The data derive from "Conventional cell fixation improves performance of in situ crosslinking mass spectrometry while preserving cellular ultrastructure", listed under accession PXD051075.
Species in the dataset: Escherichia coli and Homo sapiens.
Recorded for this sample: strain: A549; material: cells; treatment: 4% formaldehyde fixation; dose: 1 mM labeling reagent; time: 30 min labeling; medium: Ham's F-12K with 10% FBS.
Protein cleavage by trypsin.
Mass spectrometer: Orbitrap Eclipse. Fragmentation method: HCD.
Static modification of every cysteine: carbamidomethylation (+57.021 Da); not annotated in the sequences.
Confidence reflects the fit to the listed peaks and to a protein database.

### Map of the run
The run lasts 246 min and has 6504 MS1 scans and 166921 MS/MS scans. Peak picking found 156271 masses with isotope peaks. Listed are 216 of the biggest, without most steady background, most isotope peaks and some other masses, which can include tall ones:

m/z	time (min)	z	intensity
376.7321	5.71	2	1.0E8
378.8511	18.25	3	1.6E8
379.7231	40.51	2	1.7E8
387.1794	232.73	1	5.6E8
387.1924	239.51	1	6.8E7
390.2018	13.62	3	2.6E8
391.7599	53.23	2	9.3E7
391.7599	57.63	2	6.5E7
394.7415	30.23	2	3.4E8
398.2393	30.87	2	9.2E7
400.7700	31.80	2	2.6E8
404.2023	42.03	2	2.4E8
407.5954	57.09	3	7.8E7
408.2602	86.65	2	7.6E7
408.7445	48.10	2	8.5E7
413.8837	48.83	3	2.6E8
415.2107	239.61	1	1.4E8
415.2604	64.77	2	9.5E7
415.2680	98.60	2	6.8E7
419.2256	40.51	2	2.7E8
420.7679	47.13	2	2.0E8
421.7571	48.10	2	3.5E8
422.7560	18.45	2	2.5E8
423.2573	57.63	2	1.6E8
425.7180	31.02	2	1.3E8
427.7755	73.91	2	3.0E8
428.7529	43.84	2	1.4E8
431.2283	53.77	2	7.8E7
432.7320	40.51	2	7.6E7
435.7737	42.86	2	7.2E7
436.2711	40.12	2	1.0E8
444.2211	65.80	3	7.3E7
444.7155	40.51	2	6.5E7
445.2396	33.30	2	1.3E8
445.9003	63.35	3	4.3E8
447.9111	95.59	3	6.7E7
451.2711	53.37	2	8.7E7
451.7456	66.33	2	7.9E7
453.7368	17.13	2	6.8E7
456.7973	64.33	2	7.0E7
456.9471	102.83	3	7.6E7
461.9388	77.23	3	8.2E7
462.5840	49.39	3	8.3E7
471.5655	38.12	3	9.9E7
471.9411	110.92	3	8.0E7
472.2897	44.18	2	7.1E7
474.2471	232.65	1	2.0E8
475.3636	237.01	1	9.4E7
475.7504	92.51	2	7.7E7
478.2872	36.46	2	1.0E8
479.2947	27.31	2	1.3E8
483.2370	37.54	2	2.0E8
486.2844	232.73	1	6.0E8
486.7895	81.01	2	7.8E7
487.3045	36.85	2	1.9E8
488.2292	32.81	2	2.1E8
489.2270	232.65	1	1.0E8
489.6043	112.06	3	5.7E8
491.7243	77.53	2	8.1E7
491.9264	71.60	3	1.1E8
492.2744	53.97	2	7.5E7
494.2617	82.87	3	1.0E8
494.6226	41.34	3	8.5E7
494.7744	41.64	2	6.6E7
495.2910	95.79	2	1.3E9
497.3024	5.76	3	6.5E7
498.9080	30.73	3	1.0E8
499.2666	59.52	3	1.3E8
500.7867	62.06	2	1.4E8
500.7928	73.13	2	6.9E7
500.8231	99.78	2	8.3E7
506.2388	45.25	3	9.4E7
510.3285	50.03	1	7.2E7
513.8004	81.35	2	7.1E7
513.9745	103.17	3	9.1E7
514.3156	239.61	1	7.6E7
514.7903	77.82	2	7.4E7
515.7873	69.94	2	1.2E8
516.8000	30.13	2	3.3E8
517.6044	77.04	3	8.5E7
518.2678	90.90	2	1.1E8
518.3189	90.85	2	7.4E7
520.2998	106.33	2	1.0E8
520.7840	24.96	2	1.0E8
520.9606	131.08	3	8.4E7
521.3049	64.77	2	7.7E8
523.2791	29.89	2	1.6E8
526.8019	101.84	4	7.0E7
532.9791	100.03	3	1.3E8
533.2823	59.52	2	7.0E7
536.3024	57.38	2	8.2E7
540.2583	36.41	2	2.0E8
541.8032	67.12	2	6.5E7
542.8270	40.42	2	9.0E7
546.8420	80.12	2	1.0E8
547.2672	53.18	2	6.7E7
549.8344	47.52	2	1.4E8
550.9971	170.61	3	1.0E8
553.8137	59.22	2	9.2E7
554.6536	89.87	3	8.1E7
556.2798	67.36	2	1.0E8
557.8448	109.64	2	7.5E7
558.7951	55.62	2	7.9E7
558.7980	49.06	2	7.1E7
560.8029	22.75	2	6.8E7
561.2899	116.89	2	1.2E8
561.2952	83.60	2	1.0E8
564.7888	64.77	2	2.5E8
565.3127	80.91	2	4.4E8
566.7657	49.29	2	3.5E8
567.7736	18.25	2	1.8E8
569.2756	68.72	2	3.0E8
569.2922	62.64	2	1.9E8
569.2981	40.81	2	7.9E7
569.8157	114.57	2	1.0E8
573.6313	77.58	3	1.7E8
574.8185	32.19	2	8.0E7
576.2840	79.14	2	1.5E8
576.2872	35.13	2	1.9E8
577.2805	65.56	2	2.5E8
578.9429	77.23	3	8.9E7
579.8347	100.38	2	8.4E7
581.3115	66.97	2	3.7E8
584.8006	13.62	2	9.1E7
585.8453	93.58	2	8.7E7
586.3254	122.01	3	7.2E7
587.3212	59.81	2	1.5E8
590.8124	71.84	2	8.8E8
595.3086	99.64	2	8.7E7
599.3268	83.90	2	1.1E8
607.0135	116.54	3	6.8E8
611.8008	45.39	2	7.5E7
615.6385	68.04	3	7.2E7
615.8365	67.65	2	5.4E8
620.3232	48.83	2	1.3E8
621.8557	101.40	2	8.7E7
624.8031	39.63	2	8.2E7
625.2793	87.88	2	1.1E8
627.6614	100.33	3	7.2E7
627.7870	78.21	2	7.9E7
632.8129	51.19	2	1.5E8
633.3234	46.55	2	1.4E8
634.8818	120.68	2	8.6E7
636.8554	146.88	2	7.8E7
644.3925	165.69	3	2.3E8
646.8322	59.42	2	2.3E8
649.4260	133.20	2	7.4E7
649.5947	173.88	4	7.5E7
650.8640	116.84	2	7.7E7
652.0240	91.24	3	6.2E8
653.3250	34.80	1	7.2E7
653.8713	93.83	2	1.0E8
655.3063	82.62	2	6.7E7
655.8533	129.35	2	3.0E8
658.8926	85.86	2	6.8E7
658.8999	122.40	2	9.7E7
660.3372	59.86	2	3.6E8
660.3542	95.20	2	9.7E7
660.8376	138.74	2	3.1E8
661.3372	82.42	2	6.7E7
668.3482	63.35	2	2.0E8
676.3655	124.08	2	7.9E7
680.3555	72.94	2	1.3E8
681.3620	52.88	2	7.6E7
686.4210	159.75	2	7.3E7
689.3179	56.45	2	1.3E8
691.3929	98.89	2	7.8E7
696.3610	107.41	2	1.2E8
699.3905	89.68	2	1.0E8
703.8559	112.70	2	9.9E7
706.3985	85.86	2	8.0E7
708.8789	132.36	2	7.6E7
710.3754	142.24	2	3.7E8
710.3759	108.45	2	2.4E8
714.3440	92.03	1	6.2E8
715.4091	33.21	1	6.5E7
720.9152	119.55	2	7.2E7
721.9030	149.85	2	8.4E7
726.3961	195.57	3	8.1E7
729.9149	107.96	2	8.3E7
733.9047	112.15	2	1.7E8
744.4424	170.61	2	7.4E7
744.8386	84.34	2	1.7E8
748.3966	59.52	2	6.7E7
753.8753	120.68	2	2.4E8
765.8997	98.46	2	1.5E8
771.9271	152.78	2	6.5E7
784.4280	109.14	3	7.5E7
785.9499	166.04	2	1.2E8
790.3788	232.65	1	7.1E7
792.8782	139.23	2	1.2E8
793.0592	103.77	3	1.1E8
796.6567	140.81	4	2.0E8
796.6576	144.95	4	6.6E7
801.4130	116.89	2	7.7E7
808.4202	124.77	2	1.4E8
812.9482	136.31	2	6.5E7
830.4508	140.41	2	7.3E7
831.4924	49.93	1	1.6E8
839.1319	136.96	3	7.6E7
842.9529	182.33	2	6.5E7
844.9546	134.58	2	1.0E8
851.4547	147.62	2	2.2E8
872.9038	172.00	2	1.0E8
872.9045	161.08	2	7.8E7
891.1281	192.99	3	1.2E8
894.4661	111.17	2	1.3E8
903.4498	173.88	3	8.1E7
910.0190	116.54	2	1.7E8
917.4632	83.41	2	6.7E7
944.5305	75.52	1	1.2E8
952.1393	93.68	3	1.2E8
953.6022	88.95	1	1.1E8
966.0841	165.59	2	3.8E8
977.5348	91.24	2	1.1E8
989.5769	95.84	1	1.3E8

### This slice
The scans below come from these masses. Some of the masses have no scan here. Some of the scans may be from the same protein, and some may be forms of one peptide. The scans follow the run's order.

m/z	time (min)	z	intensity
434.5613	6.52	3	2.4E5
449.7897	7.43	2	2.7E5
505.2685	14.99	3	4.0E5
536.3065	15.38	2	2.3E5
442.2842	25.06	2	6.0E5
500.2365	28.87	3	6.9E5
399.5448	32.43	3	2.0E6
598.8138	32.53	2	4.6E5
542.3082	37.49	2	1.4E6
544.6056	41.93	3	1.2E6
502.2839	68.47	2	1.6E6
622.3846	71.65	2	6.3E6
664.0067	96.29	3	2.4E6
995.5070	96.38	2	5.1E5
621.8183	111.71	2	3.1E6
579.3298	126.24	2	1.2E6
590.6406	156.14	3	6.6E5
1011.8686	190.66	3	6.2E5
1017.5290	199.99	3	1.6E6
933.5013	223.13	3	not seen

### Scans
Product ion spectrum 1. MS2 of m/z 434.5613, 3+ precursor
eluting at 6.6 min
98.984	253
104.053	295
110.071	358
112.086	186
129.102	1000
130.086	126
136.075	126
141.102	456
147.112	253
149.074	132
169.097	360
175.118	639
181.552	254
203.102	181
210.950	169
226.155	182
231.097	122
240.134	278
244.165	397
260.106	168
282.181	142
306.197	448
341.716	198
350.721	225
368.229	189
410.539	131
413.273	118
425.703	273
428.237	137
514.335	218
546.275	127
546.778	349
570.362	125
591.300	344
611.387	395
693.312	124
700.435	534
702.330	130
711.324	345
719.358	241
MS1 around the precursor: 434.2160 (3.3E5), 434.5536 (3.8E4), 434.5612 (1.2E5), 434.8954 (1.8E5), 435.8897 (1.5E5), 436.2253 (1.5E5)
Top candidate: TENSTSAPAAKPK
Confidence: very high
Source protein: Histone H1.0 (H1-0, P07305)
Interpreted peaks:
98.984	253 ?
104.053	295 ?
110.071	358 ?
112.086	186 ?
129.102	1000 y1-H2O
130.086	126 y1-NH3
136.075	126 ?
141.102	456 ?
147.112	253 y1
149.074	132 ?
169.097	360 ?
175.118	639 ?
181.552	254 ?
203.102	181 a2
210.950	169 ?
226.155	182 y2-H2O
231.097	122 b2
240.134	278 internal-APA
244.165	397 y2
260.106	168 ?
282.181	142 ?
306.197	448 y6++
341.716	198 y7++
350.721	225 ?
368.229	189 internal-PAAK
410.539	131 ?
413.273	118 ?
425.703	273 ?
428.237	137 ?
514.335	218 y5
546.275	127 ?
546.778	349 ?
570.362	125 ?
591.300	344 ?
611.387	395 y6
693.312	124 ?
700.435	534 ?
702.330	130 ?
711.324	345 ?
719.358	241 ?

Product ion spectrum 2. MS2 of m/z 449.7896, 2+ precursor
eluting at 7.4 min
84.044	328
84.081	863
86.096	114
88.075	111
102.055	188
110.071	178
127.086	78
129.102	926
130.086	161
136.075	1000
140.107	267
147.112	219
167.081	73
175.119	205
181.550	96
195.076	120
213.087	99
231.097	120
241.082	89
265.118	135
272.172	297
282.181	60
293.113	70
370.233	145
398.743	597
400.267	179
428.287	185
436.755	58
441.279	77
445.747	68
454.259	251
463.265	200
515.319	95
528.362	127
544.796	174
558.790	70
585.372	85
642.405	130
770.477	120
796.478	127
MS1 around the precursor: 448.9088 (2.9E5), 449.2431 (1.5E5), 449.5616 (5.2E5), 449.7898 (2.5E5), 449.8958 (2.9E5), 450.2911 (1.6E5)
Top candidate: KASK[Propionyl]PK[Propionyl]K
Confidence: very low
Source protein: Histone H1.0 (H1-0, P07305), if the peptide is right
Interpreted peaks:
84.044	328 ?
84.081	863 imm K-NH3
86.096	114 ?
88.075	111 ?
102.055	188 ?
110.071	178 ?
127.086	78 ?
129.102	926 y1-H2O
130.086	161 y1-NH3
136.075	1000 ?
140.107	267 ?
147.112	219 y1
167.081	73 ?
175.119	205 ?
181.550	96 ?
195.076	120 ?
213.087	99 ?
231.097	120 ?
241.082	89 ?
265.118	135 ?
272.172	297 ?
282.181	60 ?
293.113	70 ?
370.233	145 ?
398.743	597 ?
400.267	179 ?
428.287	185 y3
436.755	58 ?
441.279	77 precursor-NH3++
445.747	68 ?
454.259	251 b4-NH3
463.265	200 ?
515.319	95 ?
528.362	127 ?
544.796	174 ?
558.790	70 ?
585.372	85 ?
642.405	130 ?
770.477	120 y6
796.478	127 ?

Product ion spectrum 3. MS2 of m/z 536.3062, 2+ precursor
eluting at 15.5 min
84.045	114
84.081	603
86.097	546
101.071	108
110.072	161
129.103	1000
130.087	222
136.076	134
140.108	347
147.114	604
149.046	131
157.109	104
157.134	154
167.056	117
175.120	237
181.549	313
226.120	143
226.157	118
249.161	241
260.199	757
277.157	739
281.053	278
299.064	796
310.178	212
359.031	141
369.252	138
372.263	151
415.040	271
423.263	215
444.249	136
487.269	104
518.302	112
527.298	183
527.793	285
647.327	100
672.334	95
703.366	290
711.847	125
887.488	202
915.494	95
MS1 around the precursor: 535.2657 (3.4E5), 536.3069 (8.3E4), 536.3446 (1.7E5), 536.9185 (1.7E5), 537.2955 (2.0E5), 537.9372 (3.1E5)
Top candidate: LAK[Propionyl]SDEPKK
Confidence: high
Source protein: Histone H1.0 (H1-0, P07305)
Interpreted peaks:
84.045	114 imm E-H2O
84.081	603 imm K-NH3
86.097	546 imm L/I
101.071	108 ?
110.072	161 ?
129.103	1000 y1-H2O
130.087	222 y1-NH3
136.076	134 ?
140.108	347 ?
147.114	604 y1
149.046	131 ?
157.109	104 ?
157.134	154 a2
167.056	117 ?
175.120	237 ?
181.549	313 ?
226.120	143 ?
226.157	118 ?
249.161	241 ?
260.199	757 ?
277.157	739 b5-H2O++
281.053	278 ?
299.064	796 ?
310.178	212 ?
359.031	141 ?
369.252	138 b3
372.263	151 y3
415.040	271 ?
423.263	215 ?
444.249	136 y7++
487.269	104 ?
518.302	112 ?
527.298	183 precursor-H2O++
527.793	285 precursor-NH3++
647.327	100 ?
672.334	95 ?
703.366	290 y6
711.847	125 ?
887.488	202 y7
915.494	95 ?

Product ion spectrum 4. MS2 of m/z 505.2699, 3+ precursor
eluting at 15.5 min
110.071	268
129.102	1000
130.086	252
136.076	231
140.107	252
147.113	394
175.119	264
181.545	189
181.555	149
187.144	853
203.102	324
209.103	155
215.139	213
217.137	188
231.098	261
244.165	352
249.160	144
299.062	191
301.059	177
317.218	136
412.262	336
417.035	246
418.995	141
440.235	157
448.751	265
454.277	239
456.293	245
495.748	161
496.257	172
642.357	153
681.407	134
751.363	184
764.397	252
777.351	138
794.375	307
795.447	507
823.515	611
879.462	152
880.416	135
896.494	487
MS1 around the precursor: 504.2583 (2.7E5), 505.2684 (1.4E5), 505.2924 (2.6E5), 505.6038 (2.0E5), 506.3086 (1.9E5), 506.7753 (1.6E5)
Top candidate: TENSTSAPAAKPK[Propionyl]R
Confidence: very low
Source protein: Histone H1.0 (H1-0, P07305), if the peptide is right
Interpreted peaks:
110.071	268 ?
129.102	1000 ?
130.086	252 ?
136.076	231 ?
140.107	252 ?
147.113	394 ?
175.119	264 y1
181.545	189 ?
181.555	149 ?
187.144	853 ?
203.102	324 a2
209.103	155 ?
215.139	213 ?
217.137	188 ?
231.098	261 b2
244.165	352 ?
249.160	144 ?
299.062	191 ?
301.059	177 ?
317.218	136 ?
412.262	336 y7++
417.035	246 ?
418.995	141 ?
440.235	157 ?
448.751	265 ?
454.277	239 ?
456.293	245 y3
495.748	161 ?
496.257	172 ?
642.357	153 y12++
681.407	134 ?
751.363	184 ?
764.397	252 ?
777.351	138 ?
794.375	307 ?
795.447	507 ?
823.515	611 y7
879.462	152 ?
880.416	135 ?
896.494	487 ?

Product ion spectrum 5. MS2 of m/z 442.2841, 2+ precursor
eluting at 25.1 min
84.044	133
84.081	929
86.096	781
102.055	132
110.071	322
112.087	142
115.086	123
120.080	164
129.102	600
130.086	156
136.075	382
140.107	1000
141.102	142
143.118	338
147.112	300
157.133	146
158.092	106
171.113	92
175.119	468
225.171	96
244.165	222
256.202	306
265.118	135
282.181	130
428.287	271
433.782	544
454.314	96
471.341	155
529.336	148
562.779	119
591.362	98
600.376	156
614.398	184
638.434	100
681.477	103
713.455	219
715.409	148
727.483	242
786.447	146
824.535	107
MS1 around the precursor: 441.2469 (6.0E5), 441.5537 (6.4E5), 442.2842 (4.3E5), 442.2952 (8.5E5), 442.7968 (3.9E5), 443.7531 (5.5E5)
Top candidate: K[Propionyl]VATPK[Propionyl]K
Confidence: low
Source protein: Histone H1.0 (H1-0, P07305), if the peptide is right
Interpreted peaks:
84.044	133 ?
84.081	929 imm K-NH3
86.096	781 ?
102.055	132 ?
110.071	322 ?
112.087	142 ?
115.086	123 ?
120.080	164 ?
129.102	600 y1-H2O
130.086	156 y1-NH3
136.075	382 ?
140.107	1000 ?
141.102	142 ?
143.118	338 ?
147.112	300 y1
157.133	146 a1
158.092	106 ?
171.113	92 ?
175.119	468 ?
225.171	96 ?
244.165	222 ?
256.202	306 a2
265.118	135 ?
282.181	130 ?
428.287	271 y3
433.782	544 ?
454.314	96 ?
471.341	155 ?
529.336	148 y4
562.779	119 ?
591.362	98 ?
600.376	156 y5
614.398	184 ?
638.434	100 ?
681.477	103 ?
713.455	219 ?
715.409	148 ?
727.483	242 ?
786.447	146 ?
824.535	107 ?

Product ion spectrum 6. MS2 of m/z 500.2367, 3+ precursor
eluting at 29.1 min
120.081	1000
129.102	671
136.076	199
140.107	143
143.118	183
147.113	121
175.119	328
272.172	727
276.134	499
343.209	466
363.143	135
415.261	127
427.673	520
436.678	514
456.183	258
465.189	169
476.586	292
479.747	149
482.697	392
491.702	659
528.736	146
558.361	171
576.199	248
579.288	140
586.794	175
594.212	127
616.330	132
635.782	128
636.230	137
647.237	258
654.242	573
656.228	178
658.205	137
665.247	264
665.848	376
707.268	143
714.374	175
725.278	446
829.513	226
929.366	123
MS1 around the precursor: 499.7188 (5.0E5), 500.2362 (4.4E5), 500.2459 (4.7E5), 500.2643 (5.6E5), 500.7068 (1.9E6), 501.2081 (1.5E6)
Top candidate: unknown

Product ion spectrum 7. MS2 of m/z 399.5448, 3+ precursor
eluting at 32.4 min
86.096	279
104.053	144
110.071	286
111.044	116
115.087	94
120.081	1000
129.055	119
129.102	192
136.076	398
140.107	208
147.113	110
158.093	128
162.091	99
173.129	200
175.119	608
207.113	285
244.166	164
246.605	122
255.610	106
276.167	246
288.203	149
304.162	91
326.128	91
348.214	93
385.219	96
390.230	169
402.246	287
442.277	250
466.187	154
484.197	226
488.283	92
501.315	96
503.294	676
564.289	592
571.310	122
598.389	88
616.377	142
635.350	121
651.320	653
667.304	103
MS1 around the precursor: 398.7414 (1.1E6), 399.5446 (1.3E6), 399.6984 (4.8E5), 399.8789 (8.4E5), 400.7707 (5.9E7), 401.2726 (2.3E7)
Top candidate: MGHSAPLTNIR
Confidence: very high
Source protein: WD repeat-containing protein 36 (WDR36, Q8NI36)
Interpreted peaks:
86.096	279 imm L/I
104.053	144 imm M
110.071	286 imm H
111.044	116 ?
115.087	94 ?
120.081	1000 ?
129.055	119 ?
129.102	192 ?
136.076	398 ?
140.107	208 ?
147.113	110 ?
158.093	128 y1-NH3
162.091	99 ?
173.129	200 ?
175.119	608 y1
207.113	285 ?
244.166	164 ?
246.605	122 ?
255.610	106 ?
276.167	246 ?
288.203	149 y2
304.162	91 ?
326.128	91 b3
348.214	93 y6-H2O++
385.219	96 y3-NH3
390.230	169 ?
402.246	287 y3
442.277	250 ?
466.187	154 b5-H2O
484.197	226 b5
488.283	92 ?
501.315	96 ?
503.294	676 y4
564.289	592 ?
571.310	122 ?
598.389	88 ?
616.377	142 y5
635.350	121 ?
651.320	653 ?
667.304	103 ?

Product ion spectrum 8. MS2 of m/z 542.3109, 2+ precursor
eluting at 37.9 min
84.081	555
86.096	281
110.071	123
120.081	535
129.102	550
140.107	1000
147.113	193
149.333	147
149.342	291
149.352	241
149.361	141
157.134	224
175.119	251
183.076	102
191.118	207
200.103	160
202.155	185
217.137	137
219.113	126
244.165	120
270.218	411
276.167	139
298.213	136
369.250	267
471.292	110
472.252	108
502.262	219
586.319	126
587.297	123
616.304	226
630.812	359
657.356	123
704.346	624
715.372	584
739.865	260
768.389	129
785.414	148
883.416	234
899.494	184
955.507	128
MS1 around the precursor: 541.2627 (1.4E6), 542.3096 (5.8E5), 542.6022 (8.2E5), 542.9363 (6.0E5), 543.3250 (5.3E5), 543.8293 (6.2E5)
Top candidate: K[Propionyl]K[Propionyl]VNPETR
Confidence: high
Source protein: Surfeit locus protein 1 (SURF1, Q15526)
Interpreted peaks:
84.081	555 ?
86.096	281 ?
110.071	123 ?
120.081	535 ?
129.102	550 ?
140.107	1000 ?
147.113	193 ?
149.333	147 ?
149.342	291 ?
149.352	241 ?
149.361	141 ?
157.134	224 a1
175.119	251 y1
183.076	102 ?
191.118	207 ?
200.103	160 ?
202.155	185 ?
217.137	137 ?
219.113	126 ?
244.165	120 ?
270.218	411 ?
276.167	139 y2
298.213	136 ?
369.250	267 b2
471.292	110 ?
472.252	108 ?
502.262	219 y4
586.319	126 ?
587.297	123 ?
616.304	226 y5
630.812	359 ?
657.356	123 ?
704.346	624 ?
715.372	584 y6
739.865	260 ?
768.389	129 ?
785.414	148 ?
883.416	234 ?
899.494	184 y7
955.507	128 ?

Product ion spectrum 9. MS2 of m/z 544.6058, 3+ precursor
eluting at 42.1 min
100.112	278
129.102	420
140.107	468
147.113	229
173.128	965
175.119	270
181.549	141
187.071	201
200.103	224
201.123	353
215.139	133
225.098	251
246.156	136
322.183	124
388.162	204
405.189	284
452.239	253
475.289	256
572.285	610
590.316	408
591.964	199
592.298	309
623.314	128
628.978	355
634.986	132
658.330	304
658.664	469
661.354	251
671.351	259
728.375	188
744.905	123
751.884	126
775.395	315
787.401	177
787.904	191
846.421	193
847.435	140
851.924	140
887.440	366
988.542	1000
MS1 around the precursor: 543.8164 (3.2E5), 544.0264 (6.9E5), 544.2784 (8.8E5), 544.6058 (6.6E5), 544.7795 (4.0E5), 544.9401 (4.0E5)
Top candidate: SHYK[Propionyl]VGENADSQIK
Confidence: high
Source protein: Histone H1.0 (H1-0, P07305)
Interpreted peaks:
100.112	278 ?
129.102	420 y1-H2O
140.107	468 ?
147.113	229 y1
173.128	965 ?
175.119	270 ?
181.549	141 ?
187.071	201 ?
200.103	224 ?
201.123	353 ?
215.139	133 ?
225.098	251 b2
246.156	136 ?
322.183	124 ?
388.162	204 b3
405.189	284 ?
452.239	253 ?
475.289	256 y4
572.285	610 b4
590.316	408 y5
591.964	199 ?
592.298	309 ?
623.314	128 ?
628.978	355 ?
634.986	132 ?
658.330	304 ?
658.664	469 ?
661.354	251 y6
671.351	259 b5
728.375	188 b6
744.905	123 ?
751.884	126 ?
775.395	315 y7
787.401	177 ?
787.904	191 ?
846.421	193 ?
847.435	140 ?
851.924	140 ?
887.440	366 ?
988.542	1000 ?

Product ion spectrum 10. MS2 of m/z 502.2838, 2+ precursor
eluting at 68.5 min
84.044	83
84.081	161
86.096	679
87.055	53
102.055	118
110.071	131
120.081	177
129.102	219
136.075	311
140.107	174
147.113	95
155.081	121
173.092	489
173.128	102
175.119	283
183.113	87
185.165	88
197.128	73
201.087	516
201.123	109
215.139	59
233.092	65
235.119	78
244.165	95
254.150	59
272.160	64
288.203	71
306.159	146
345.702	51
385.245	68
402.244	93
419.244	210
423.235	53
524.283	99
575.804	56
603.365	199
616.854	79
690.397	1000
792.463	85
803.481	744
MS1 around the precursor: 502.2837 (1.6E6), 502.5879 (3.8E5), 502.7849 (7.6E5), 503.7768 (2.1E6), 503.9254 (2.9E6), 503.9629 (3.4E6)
Top candidate: AEISK[Propionyl]IMR
Confidence: high
Source protein: OCIA domain-containing protein 2 (OCIAD2, Q56VL3)
Interpreted peaks:
84.044	83 imm E-H2O
84.081	161 ?
86.096	679 imm L/I
87.055	53 ?
102.055	118 imm E
110.071	131 ?
120.081	177 ?
129.102	219 ?
136.075	311 ?
140.107	174 ?
147.113	95 ?
155.081	121 ?
173.092	489 a2
173.128	102 internal-IS-CO
175.119	283 y1
183.113	87 internal-IS-H2O
185.165	88 ?
197.128	73 ?
201.087	516 b2
201.123	109 internal-IS
215.139	59 ?
233.092	65 ?
235.119	78 ?
244.165	95 internal-SK[Propionyl]-CO
254.150	59 internal-SK[Propionyl]-H2O
272.160	64 internal-SK[Propionyl]
288.203	71 ?
306.159	146 y2
345.702	51 y5++
385.245	68 internal-ISK[Propionyl]
402.244	93 y6++
419.244	210 y3
423.235	53 ?
524.283	99 ?
575.804	56 ?
603.365	199 y4
616.854	79 ?
690.397	1000 y5
792.463	85 ?
803.481	744 y6

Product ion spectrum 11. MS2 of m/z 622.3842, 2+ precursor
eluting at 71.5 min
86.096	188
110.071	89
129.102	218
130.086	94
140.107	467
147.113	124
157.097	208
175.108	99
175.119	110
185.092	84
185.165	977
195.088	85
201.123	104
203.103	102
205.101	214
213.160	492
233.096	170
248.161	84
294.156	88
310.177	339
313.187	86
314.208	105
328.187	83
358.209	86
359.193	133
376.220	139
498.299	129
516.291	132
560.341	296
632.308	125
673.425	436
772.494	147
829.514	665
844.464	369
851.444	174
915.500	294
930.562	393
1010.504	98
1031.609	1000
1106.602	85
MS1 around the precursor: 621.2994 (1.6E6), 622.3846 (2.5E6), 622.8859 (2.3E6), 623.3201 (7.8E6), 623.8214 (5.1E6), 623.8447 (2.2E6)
Top candidate: LVTTGVLK[Propionyl]QTK
Confidence: high
Source protein: Histone H1.0 (H1-0, P07305)
Interpreted peaks:
86.096	188 imm L/I
110.071	89 ?
129.102	218 y1-H2O
130.086	94 y1-NH3
140.107	467 ?
147.113	124 y1
157.097	208 internal-GV
175.108	99 internal-TT-CO
175.119	110 ?
185.092	84 internal-TT-H2O
185.165	977 a2
195.088	85 ?
201.123	104 internal-VT
203.103	102 internal-TT
205.101	214 ?
213.160	492 b2
233.096	170 ?
248.161	84 y2
294.156	88 ?
310.177	339 ?
313.187	86 internal-K[Propionyl]Q
314.208	105 b3
328.187	83 ?
358.209	86 y3-H2O
359.193	133 y3-NH3
376.220	139 y3
498.299	129 ?
516.291	132 ?
560.341	296 y4
632.308	125 ?
673.425	436 y5
772.494	147 y6
829.514	665 y7
844.464	369 ?
851.444	174 ?
915.500	294 ?
930.562	393 y8
1010.504	98 ?
1031.609	1000 y9
1106.602	85 ?

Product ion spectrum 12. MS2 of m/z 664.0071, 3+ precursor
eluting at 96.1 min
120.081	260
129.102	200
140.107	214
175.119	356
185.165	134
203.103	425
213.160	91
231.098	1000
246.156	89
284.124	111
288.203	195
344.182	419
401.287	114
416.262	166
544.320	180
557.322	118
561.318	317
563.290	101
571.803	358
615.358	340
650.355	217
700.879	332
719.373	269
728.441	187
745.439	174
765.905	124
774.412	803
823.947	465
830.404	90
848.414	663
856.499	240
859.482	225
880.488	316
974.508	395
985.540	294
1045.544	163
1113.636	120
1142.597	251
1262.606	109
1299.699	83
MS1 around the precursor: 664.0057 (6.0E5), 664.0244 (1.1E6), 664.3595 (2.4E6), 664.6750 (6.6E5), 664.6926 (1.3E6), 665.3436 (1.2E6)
Top candidate: KGTVEGFEPADNK[Propionyl]CLLR
Confidence: high
Source protein: Signal recognition particle 14 kDa protein (SRP14, P37108)
Interpreted peaks:
120.081	260 imm F
129.102	200 ?
140.107	214 ?
175.119	356 y1
185.165	134 ?
203.103	425 ?
213.160	91 ?
231.098	1000 ?
246.156	89 ?
284.124	111 internal-PAD
288.203	195 y2
344.182	419 ?
401.287	114 y3
416.262	166 ?
544.320	180 ?
557.322	118 ?
561.318	317 y4
563.290	101 y9-NH3++
571.803	358 y9++
615.358	340 ?
650.355	217 ?
700.879	332 ?
719.373	269 b7
728.441	187 ?
745.439	174 y5
765.905	124 ?
774.412	803 ?
823.947	465 ?
830.404	90 b8-H2O
848.414	663 b8
856.499	240 ?
859.482	225 y6
880.488	316 ?
974.508	395 y7
985.540	294 ?
1045.544	163 y8
1113.636	120 ?
1142.597	251 y9
1262.606	109 ?
1299.699	83 ?

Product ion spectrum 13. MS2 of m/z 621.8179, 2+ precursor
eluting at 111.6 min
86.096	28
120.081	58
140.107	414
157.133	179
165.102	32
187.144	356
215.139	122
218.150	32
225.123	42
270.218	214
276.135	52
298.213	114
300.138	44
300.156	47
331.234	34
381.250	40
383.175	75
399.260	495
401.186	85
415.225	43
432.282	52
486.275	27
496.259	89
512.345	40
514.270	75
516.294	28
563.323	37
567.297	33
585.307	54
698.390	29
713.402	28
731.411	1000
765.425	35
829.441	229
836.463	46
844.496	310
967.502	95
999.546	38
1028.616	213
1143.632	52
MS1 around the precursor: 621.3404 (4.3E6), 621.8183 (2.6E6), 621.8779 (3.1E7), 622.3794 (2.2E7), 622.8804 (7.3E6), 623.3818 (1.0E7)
Top candidate: FQMAYSNLLR
Confidence: high
Source protein: Signal recognition particle 14 kDa protein (SRP14, P37108)
Interpreted peaks:
86.096	28 imm L/I
120.081	58 imm F
140.107	414 ?
157.133	179 ?
165.102	32 ?
187.144	356 ?
215.139	122 ?
218.150	32 ?
225.123	42 ?
270.218	214 ?
276.135	52 b2
298.213	114 ?
300.138	44 ?
300.156	47 ?
331.234	34 ?
381.250	40 ?
383.175	75 ?
399.260	495 ?
401.186	85 ?
415.225	43 ?
432.282	52 ?
486.275	27 ?
496.259	89 ?
512.345	40 ?
514.270	75 ?
516.294	28 ?
563.323	37 ?
567.297	33 ?
585.307	54 ?
698.390	29 ?
713.402	28 ?
731.411	1000 ?
765.425	35 y6
829.441	229 ?
836.463	46 y7
844.496	310 ?
967.502	95 y8
999.546	38 ?
1028.616	213 ?
1143.632	52 ?

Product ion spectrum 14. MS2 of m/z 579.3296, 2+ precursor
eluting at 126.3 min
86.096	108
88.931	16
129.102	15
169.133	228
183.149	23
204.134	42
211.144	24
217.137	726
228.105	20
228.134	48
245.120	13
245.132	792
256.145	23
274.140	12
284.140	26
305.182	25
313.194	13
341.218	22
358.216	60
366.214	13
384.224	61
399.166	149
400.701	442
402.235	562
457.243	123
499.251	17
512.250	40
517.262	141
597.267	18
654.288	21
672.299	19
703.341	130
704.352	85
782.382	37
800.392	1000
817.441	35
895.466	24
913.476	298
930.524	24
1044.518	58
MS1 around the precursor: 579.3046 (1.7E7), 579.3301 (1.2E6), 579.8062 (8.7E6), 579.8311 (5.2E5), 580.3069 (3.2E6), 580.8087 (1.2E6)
Top candidate: LNLIAELESR
Confidence: high
Source protein: Surfeit locus protein 1 (SURF1, Q15526)
Interpreted peaks:
86.096	108 imm L/I
88.931	16 ?
129.102	15 ?
169.133	228 ?
183.149	23 ?
204.134	42 ?
211.144	24 ?
217.137	726 ?
228.105	20 ?
228.134	48 b2
245.120	13 ?
245.132	792 ?
256.145	23 ?
274.140	12 ?
284.140	26 ?
305.182	25 ?
313.194	13 ?
341.218	22 b3
358.216	60 ?
366.214	13 ?
384.224	61 ?
399.166	149 ?
400.701	442 ?
402.235	562 ?
457.243	123 ?
499.251	17 ?
512.250	40 ?
517.262	141 ?
597.267	18 ?
654.288	21 ?
672.299	19 ?
703.341	130 ?
704.352	85 y6
782.382	37 ?
800.392	1000 ?
817.441	35 y7
895.466	24 ?
913.476	298 ?
930.524	24 y8
1044.518	58 ?
Apparently also in the isolation window: IMLPWDPTGK (2+, m/z 579.30): 204.134 is y2; 245.132 is b2; 305.182 is y3; 358.216 is b3; 402.235 is y4; 517.262 is y5; 703.341 is y6; 800.392 is y7; 913.476 is y8; 1044.518 is y9

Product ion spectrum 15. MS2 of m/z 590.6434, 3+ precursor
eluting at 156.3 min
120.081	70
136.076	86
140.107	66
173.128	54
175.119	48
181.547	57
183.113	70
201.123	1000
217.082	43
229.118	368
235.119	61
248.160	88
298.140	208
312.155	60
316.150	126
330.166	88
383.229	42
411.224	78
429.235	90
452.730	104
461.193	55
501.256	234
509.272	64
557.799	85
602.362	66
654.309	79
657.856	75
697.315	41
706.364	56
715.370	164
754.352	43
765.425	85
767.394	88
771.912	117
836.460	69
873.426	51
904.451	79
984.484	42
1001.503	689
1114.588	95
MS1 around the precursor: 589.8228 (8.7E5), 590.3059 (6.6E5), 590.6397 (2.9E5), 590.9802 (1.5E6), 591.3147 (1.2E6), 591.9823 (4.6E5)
Top candidate: EVNK[Propionyl]FQMAYSNLLR as its M+1 isotope
Confidence: low
Source protein: Signal recognition particle 14 kDa protein (SRP14, P37108), if the peptide is right
Interpreted peaks:
120.081	70 imm F
136.076	86 imm Y
140.107	66 ?
173.128	54 ?
175.119	48 y1
181.547	57 ?
183.113	70 ?
201.123	1000 a2
217.082	43 ?
229.118	368 b2
235.119	61 ?
248.160	88 ?
298.140	208 ?
312.155	60 ?
316.150	126 ?
330.166	88 ?
383.229	42 ?
411.224	78 ?
429.235	90 ?
452.730	104 ?
461.193	55 ?
501.256	234 ?
509.272	64 b4-H2O
557.799	85 ?
602.362	66 y5
654.309	79 ?
657.856	75 ?
697.315	41 ?
706.364	56 ?
715.370	164 ?
754.352	43 ?
765.425	85 y6
767.394	88 ?
771.912	117 ?
836.460	69 y7
873.426	51 ?
904.451	79 ?
984.484	42 ?
1001.503	689 ?
1114.588	95 ?

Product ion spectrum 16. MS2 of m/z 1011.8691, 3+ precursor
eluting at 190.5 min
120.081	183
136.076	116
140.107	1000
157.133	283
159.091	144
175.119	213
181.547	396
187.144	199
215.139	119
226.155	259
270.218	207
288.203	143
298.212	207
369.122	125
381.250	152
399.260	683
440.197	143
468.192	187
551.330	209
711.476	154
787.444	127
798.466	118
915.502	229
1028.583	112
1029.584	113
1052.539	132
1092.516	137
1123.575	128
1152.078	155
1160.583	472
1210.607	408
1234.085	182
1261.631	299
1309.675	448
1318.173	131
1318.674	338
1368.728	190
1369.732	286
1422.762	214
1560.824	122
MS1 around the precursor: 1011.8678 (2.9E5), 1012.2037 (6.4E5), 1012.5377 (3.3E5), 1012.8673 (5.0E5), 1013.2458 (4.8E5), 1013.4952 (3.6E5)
Top candidate: TLK[Propionyl]LTTPTYGDLNHLVSATMSGVTTSLR
Confidence: low
Source protein: Tubulin beta-6 chain (TUBB6, Q9BUF5), if the peptide is right
Interpreted peaks:
120.081	183 ?
136.076	116 imm Y
140.107	1000 ?
157.133	283 ?
159.091	144 ?
175.119	213 y1
181.547	396 ?
187.144	199 a2
215.139	119 b2
226.155	259 ?
270.218	207 internal-LK[Propionyl]-CO
288.203	143 y2
298.212	207 internal-LK[Propionyl]
369.122	125 ?
381.250	152 b3-H2O
399.260	683 b3
440.197	143 ?
468.192	187 ?
551.330	209 ?
711.476	154 ?
787.444	127 ?
798.466	118 ?
915.502	229 ?
1028.583	112 ?
1029.584	113 ?
1052.539	132 y10
1092.516	137 ?
1123.575	128 y11
1152.078	155 y22-NH3++
1160.583	472 y22++
1210.607	408 y12
1234.085	182 ?
1261.631	299 y24++
1309.675	448 y13
1318.173	131 y25++
1318.674	338 y25++ isotope
1368.728	190 ?
1369.732	286 ?
1422.762	214 y14
1560.824	122 ?

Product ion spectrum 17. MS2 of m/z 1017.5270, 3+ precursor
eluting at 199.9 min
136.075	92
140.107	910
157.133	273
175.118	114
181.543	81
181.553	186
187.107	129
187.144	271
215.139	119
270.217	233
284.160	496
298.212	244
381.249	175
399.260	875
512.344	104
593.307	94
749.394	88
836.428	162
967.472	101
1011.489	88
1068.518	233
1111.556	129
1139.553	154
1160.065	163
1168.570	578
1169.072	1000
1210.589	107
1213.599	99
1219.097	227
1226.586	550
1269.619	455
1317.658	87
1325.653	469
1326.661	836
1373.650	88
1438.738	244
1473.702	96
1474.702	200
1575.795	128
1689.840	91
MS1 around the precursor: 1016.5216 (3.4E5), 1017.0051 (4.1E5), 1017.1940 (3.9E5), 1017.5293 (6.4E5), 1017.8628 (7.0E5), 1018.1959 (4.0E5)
Top candidate: TLK[Propionyl]LTTPTYGDLNHLVSATM[Oxidation]SGVTTSLR as its M+1 isotope
Confidence: high
Alternative assignments: TLK[Propionyl]LTTPTYGDLN[Deamidated]HLVSATM[Oxidation]SGVTTSLR - very low
Deamidation and a 13C precursor both add about 1 Da.
Source protein: Tubulin beta-6 chain (TUBB6, Q9BUF5)
Interpreted peaks (first sequence):
136.075	92 imm Y
140.107	910 ?
157.133	273 ?
175.118	114 y1
181.543	81 ?
181.553	186 ?
187.107	129 internal-VS
187.144	271 a2
215.139	119 b2
270.217	233 ?
284.160	496 ?
298.212	244 ?
381.249	175 b3-H2O
399.260	875 b3
512.344	104 b4
593.307	94 ?
749.394	88 ?
836.428	162 y16-H2O++
967.472	101 y9
1011.489	88 ?
1068.518	233 y10
1111.556	129 y21-NH3++
1139.553	154 y11
1160.065	163 y22-NH3++
1168.570	578 y22++
1169.072	1000 y22++ isotope
1210.589	107 y23-NH3++
1213.599	99 ?
1219.097	227 y23++
1226.586	550 y12
1269.619	455 y24++
1317.658	87 y25-NH3++
1325.653	469 y13
1326.661	836 y13 isotope
1373.650	88 ?
1438.738	244 y14
1473.702	96 ?
1474.702	200 ?
1575.795	128 y15
1689.840	91 y16

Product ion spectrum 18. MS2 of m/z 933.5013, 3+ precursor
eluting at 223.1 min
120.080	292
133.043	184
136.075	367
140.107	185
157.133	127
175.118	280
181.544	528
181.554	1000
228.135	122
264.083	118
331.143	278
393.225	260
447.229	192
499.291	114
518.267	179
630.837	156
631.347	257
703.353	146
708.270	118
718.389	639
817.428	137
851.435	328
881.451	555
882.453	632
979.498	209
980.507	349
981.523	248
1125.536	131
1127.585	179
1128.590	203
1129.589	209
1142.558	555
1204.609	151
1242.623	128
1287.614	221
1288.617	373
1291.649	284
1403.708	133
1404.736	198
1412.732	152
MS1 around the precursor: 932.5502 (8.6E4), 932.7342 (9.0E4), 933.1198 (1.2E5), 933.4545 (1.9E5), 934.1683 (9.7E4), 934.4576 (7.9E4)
Top candidate: ALPFSLVSMLVTQGLVYQGYLAANSR
Confidence: high
Source protein: OCIA domain-containing protein 2 (OCIAD2, Q56VL3)
Interpreted peaks:
120.080	292 imm F
133.043	184 ?
136.075	367 imm Y
140.107	185 ?
157.133	127 a2
175.118	280 y1
181.544	528 ?
181.554	1000 ?
228.135	122 ?
264.083	118 ?
331.143	278 ?
393.225	260 ?
447.229	192 y4
499.291	114 ?
518.267	179 y5
630.837	156 ?
631.347	257 y6
703.353	146 ?
708.270	118 ?
718.389	639 ?
817.428	137 ?
851.435	328 y8
881.451	555 ?
882.453	632 ?
979.498	209 y9
980.507	349 ?
981.523	248 ?
1125.536	131 y10-NH3
1127.585	179 ?
1128.590	203 ?
1129.589	209 ?
1142.558	555 y10
1204.609	151 ?
1242.623	128 ?
1287.614	221 ?
1288.617	373 ?
1291.649	284 ?
1403.708	133 ?
1404.736	198 ?
1412.732	152 ?
Apparently also in the isolation window: YFAGNLASGGAAGATSLCFVYPLDFAR (3+, m/z 932.79): 393.225 is y3; 718.389 is y6; 881.451 is y7; 1127.585 is y9; 1287.614 is y10

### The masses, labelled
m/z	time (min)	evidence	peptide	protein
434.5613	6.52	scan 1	TENSTSAPAAKPK	H1-0
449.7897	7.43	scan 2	KASK[Propionyl]PK[Propionyl]K (only a guess)	H1-0, if the peptide is right
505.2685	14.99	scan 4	TENSTSAPAAKPK[Propionyl]R (only a guess)	H1-0, if the peptide is right
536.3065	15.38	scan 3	LAK[Propionyl]SDEPKK	H1-0
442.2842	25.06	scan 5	K[Propionyl]VATPK[Propionyl]K (only a guess)	H1-0, if the peptide is right
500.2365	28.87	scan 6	unlabelled	-
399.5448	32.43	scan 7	MGHSAPLTNIR	WDR36
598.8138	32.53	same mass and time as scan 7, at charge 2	MGHSAPLTNIR	WDR36
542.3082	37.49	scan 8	K[Propionyl]K[Propionyl]VNPETR	SURF1
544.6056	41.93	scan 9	SHYK[Propionyl]VGENADSQIK	H1-0
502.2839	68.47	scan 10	AEISK[Propionyl]IMR	OCIAD2
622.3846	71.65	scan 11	LVTTGVLK[Propionyl]QTK	H1-0
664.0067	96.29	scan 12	KGTVEGFEPADNK[Propionyl]CLLR	SRP14
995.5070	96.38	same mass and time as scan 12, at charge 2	KGTVEGFEPADNK[Propionyl]CLLR	SRP14
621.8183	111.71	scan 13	FQMAYSNLLR	SRP14
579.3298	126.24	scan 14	LNLIAELESR	SURF1
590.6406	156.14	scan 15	EVNK[Propionyl]FQMAYSNLLR as its M+1 isotope (only a guess)	SRP14, if the peptide is right
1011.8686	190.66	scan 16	TLK[Propionyl]LTTPTYGDLNHLVSATMSGVTTSLR (only a guess)	TUBB6, if the peptide is right
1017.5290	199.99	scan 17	TLK[Propionyl]LTTPTYGDLNHLVSATM[Oxidation]SGVTTSLR as its M+1 isotope	TUBB6
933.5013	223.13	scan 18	ALPFSLVSMLVTQGLVYQGYLAANSR	OCIAD2

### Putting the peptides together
- Scans 1, 3, 9 and 11: 4 peptides of Histone H1.0 (H1-0, P07305). These scans cover residues 2-14, 56-69, 75-85 and 95-103 of its 194 residues. Scans 2, 4 and 5 may belong here too.
- Scans 8 and 14: 2 peptides of Surfeit locus protein 1 (SURF1, Q15526). These scans cover residues 88-97 and 185-192 of its 300 residues.
- Scans 10 and 18: 2 peptides of OCIA domain-containing protein 2 (OCIAD2, Q56VL3). These scans cover residues 37-44 and 55-80 of its 154 residues.
- Scans 12 and 13: 2 peptides of Signal recognition particle 14 kDa protein (SRP14, P37108). These scans cover residues 43-59 and 79-88 of its 136 residues. Scan 15 may belong here too.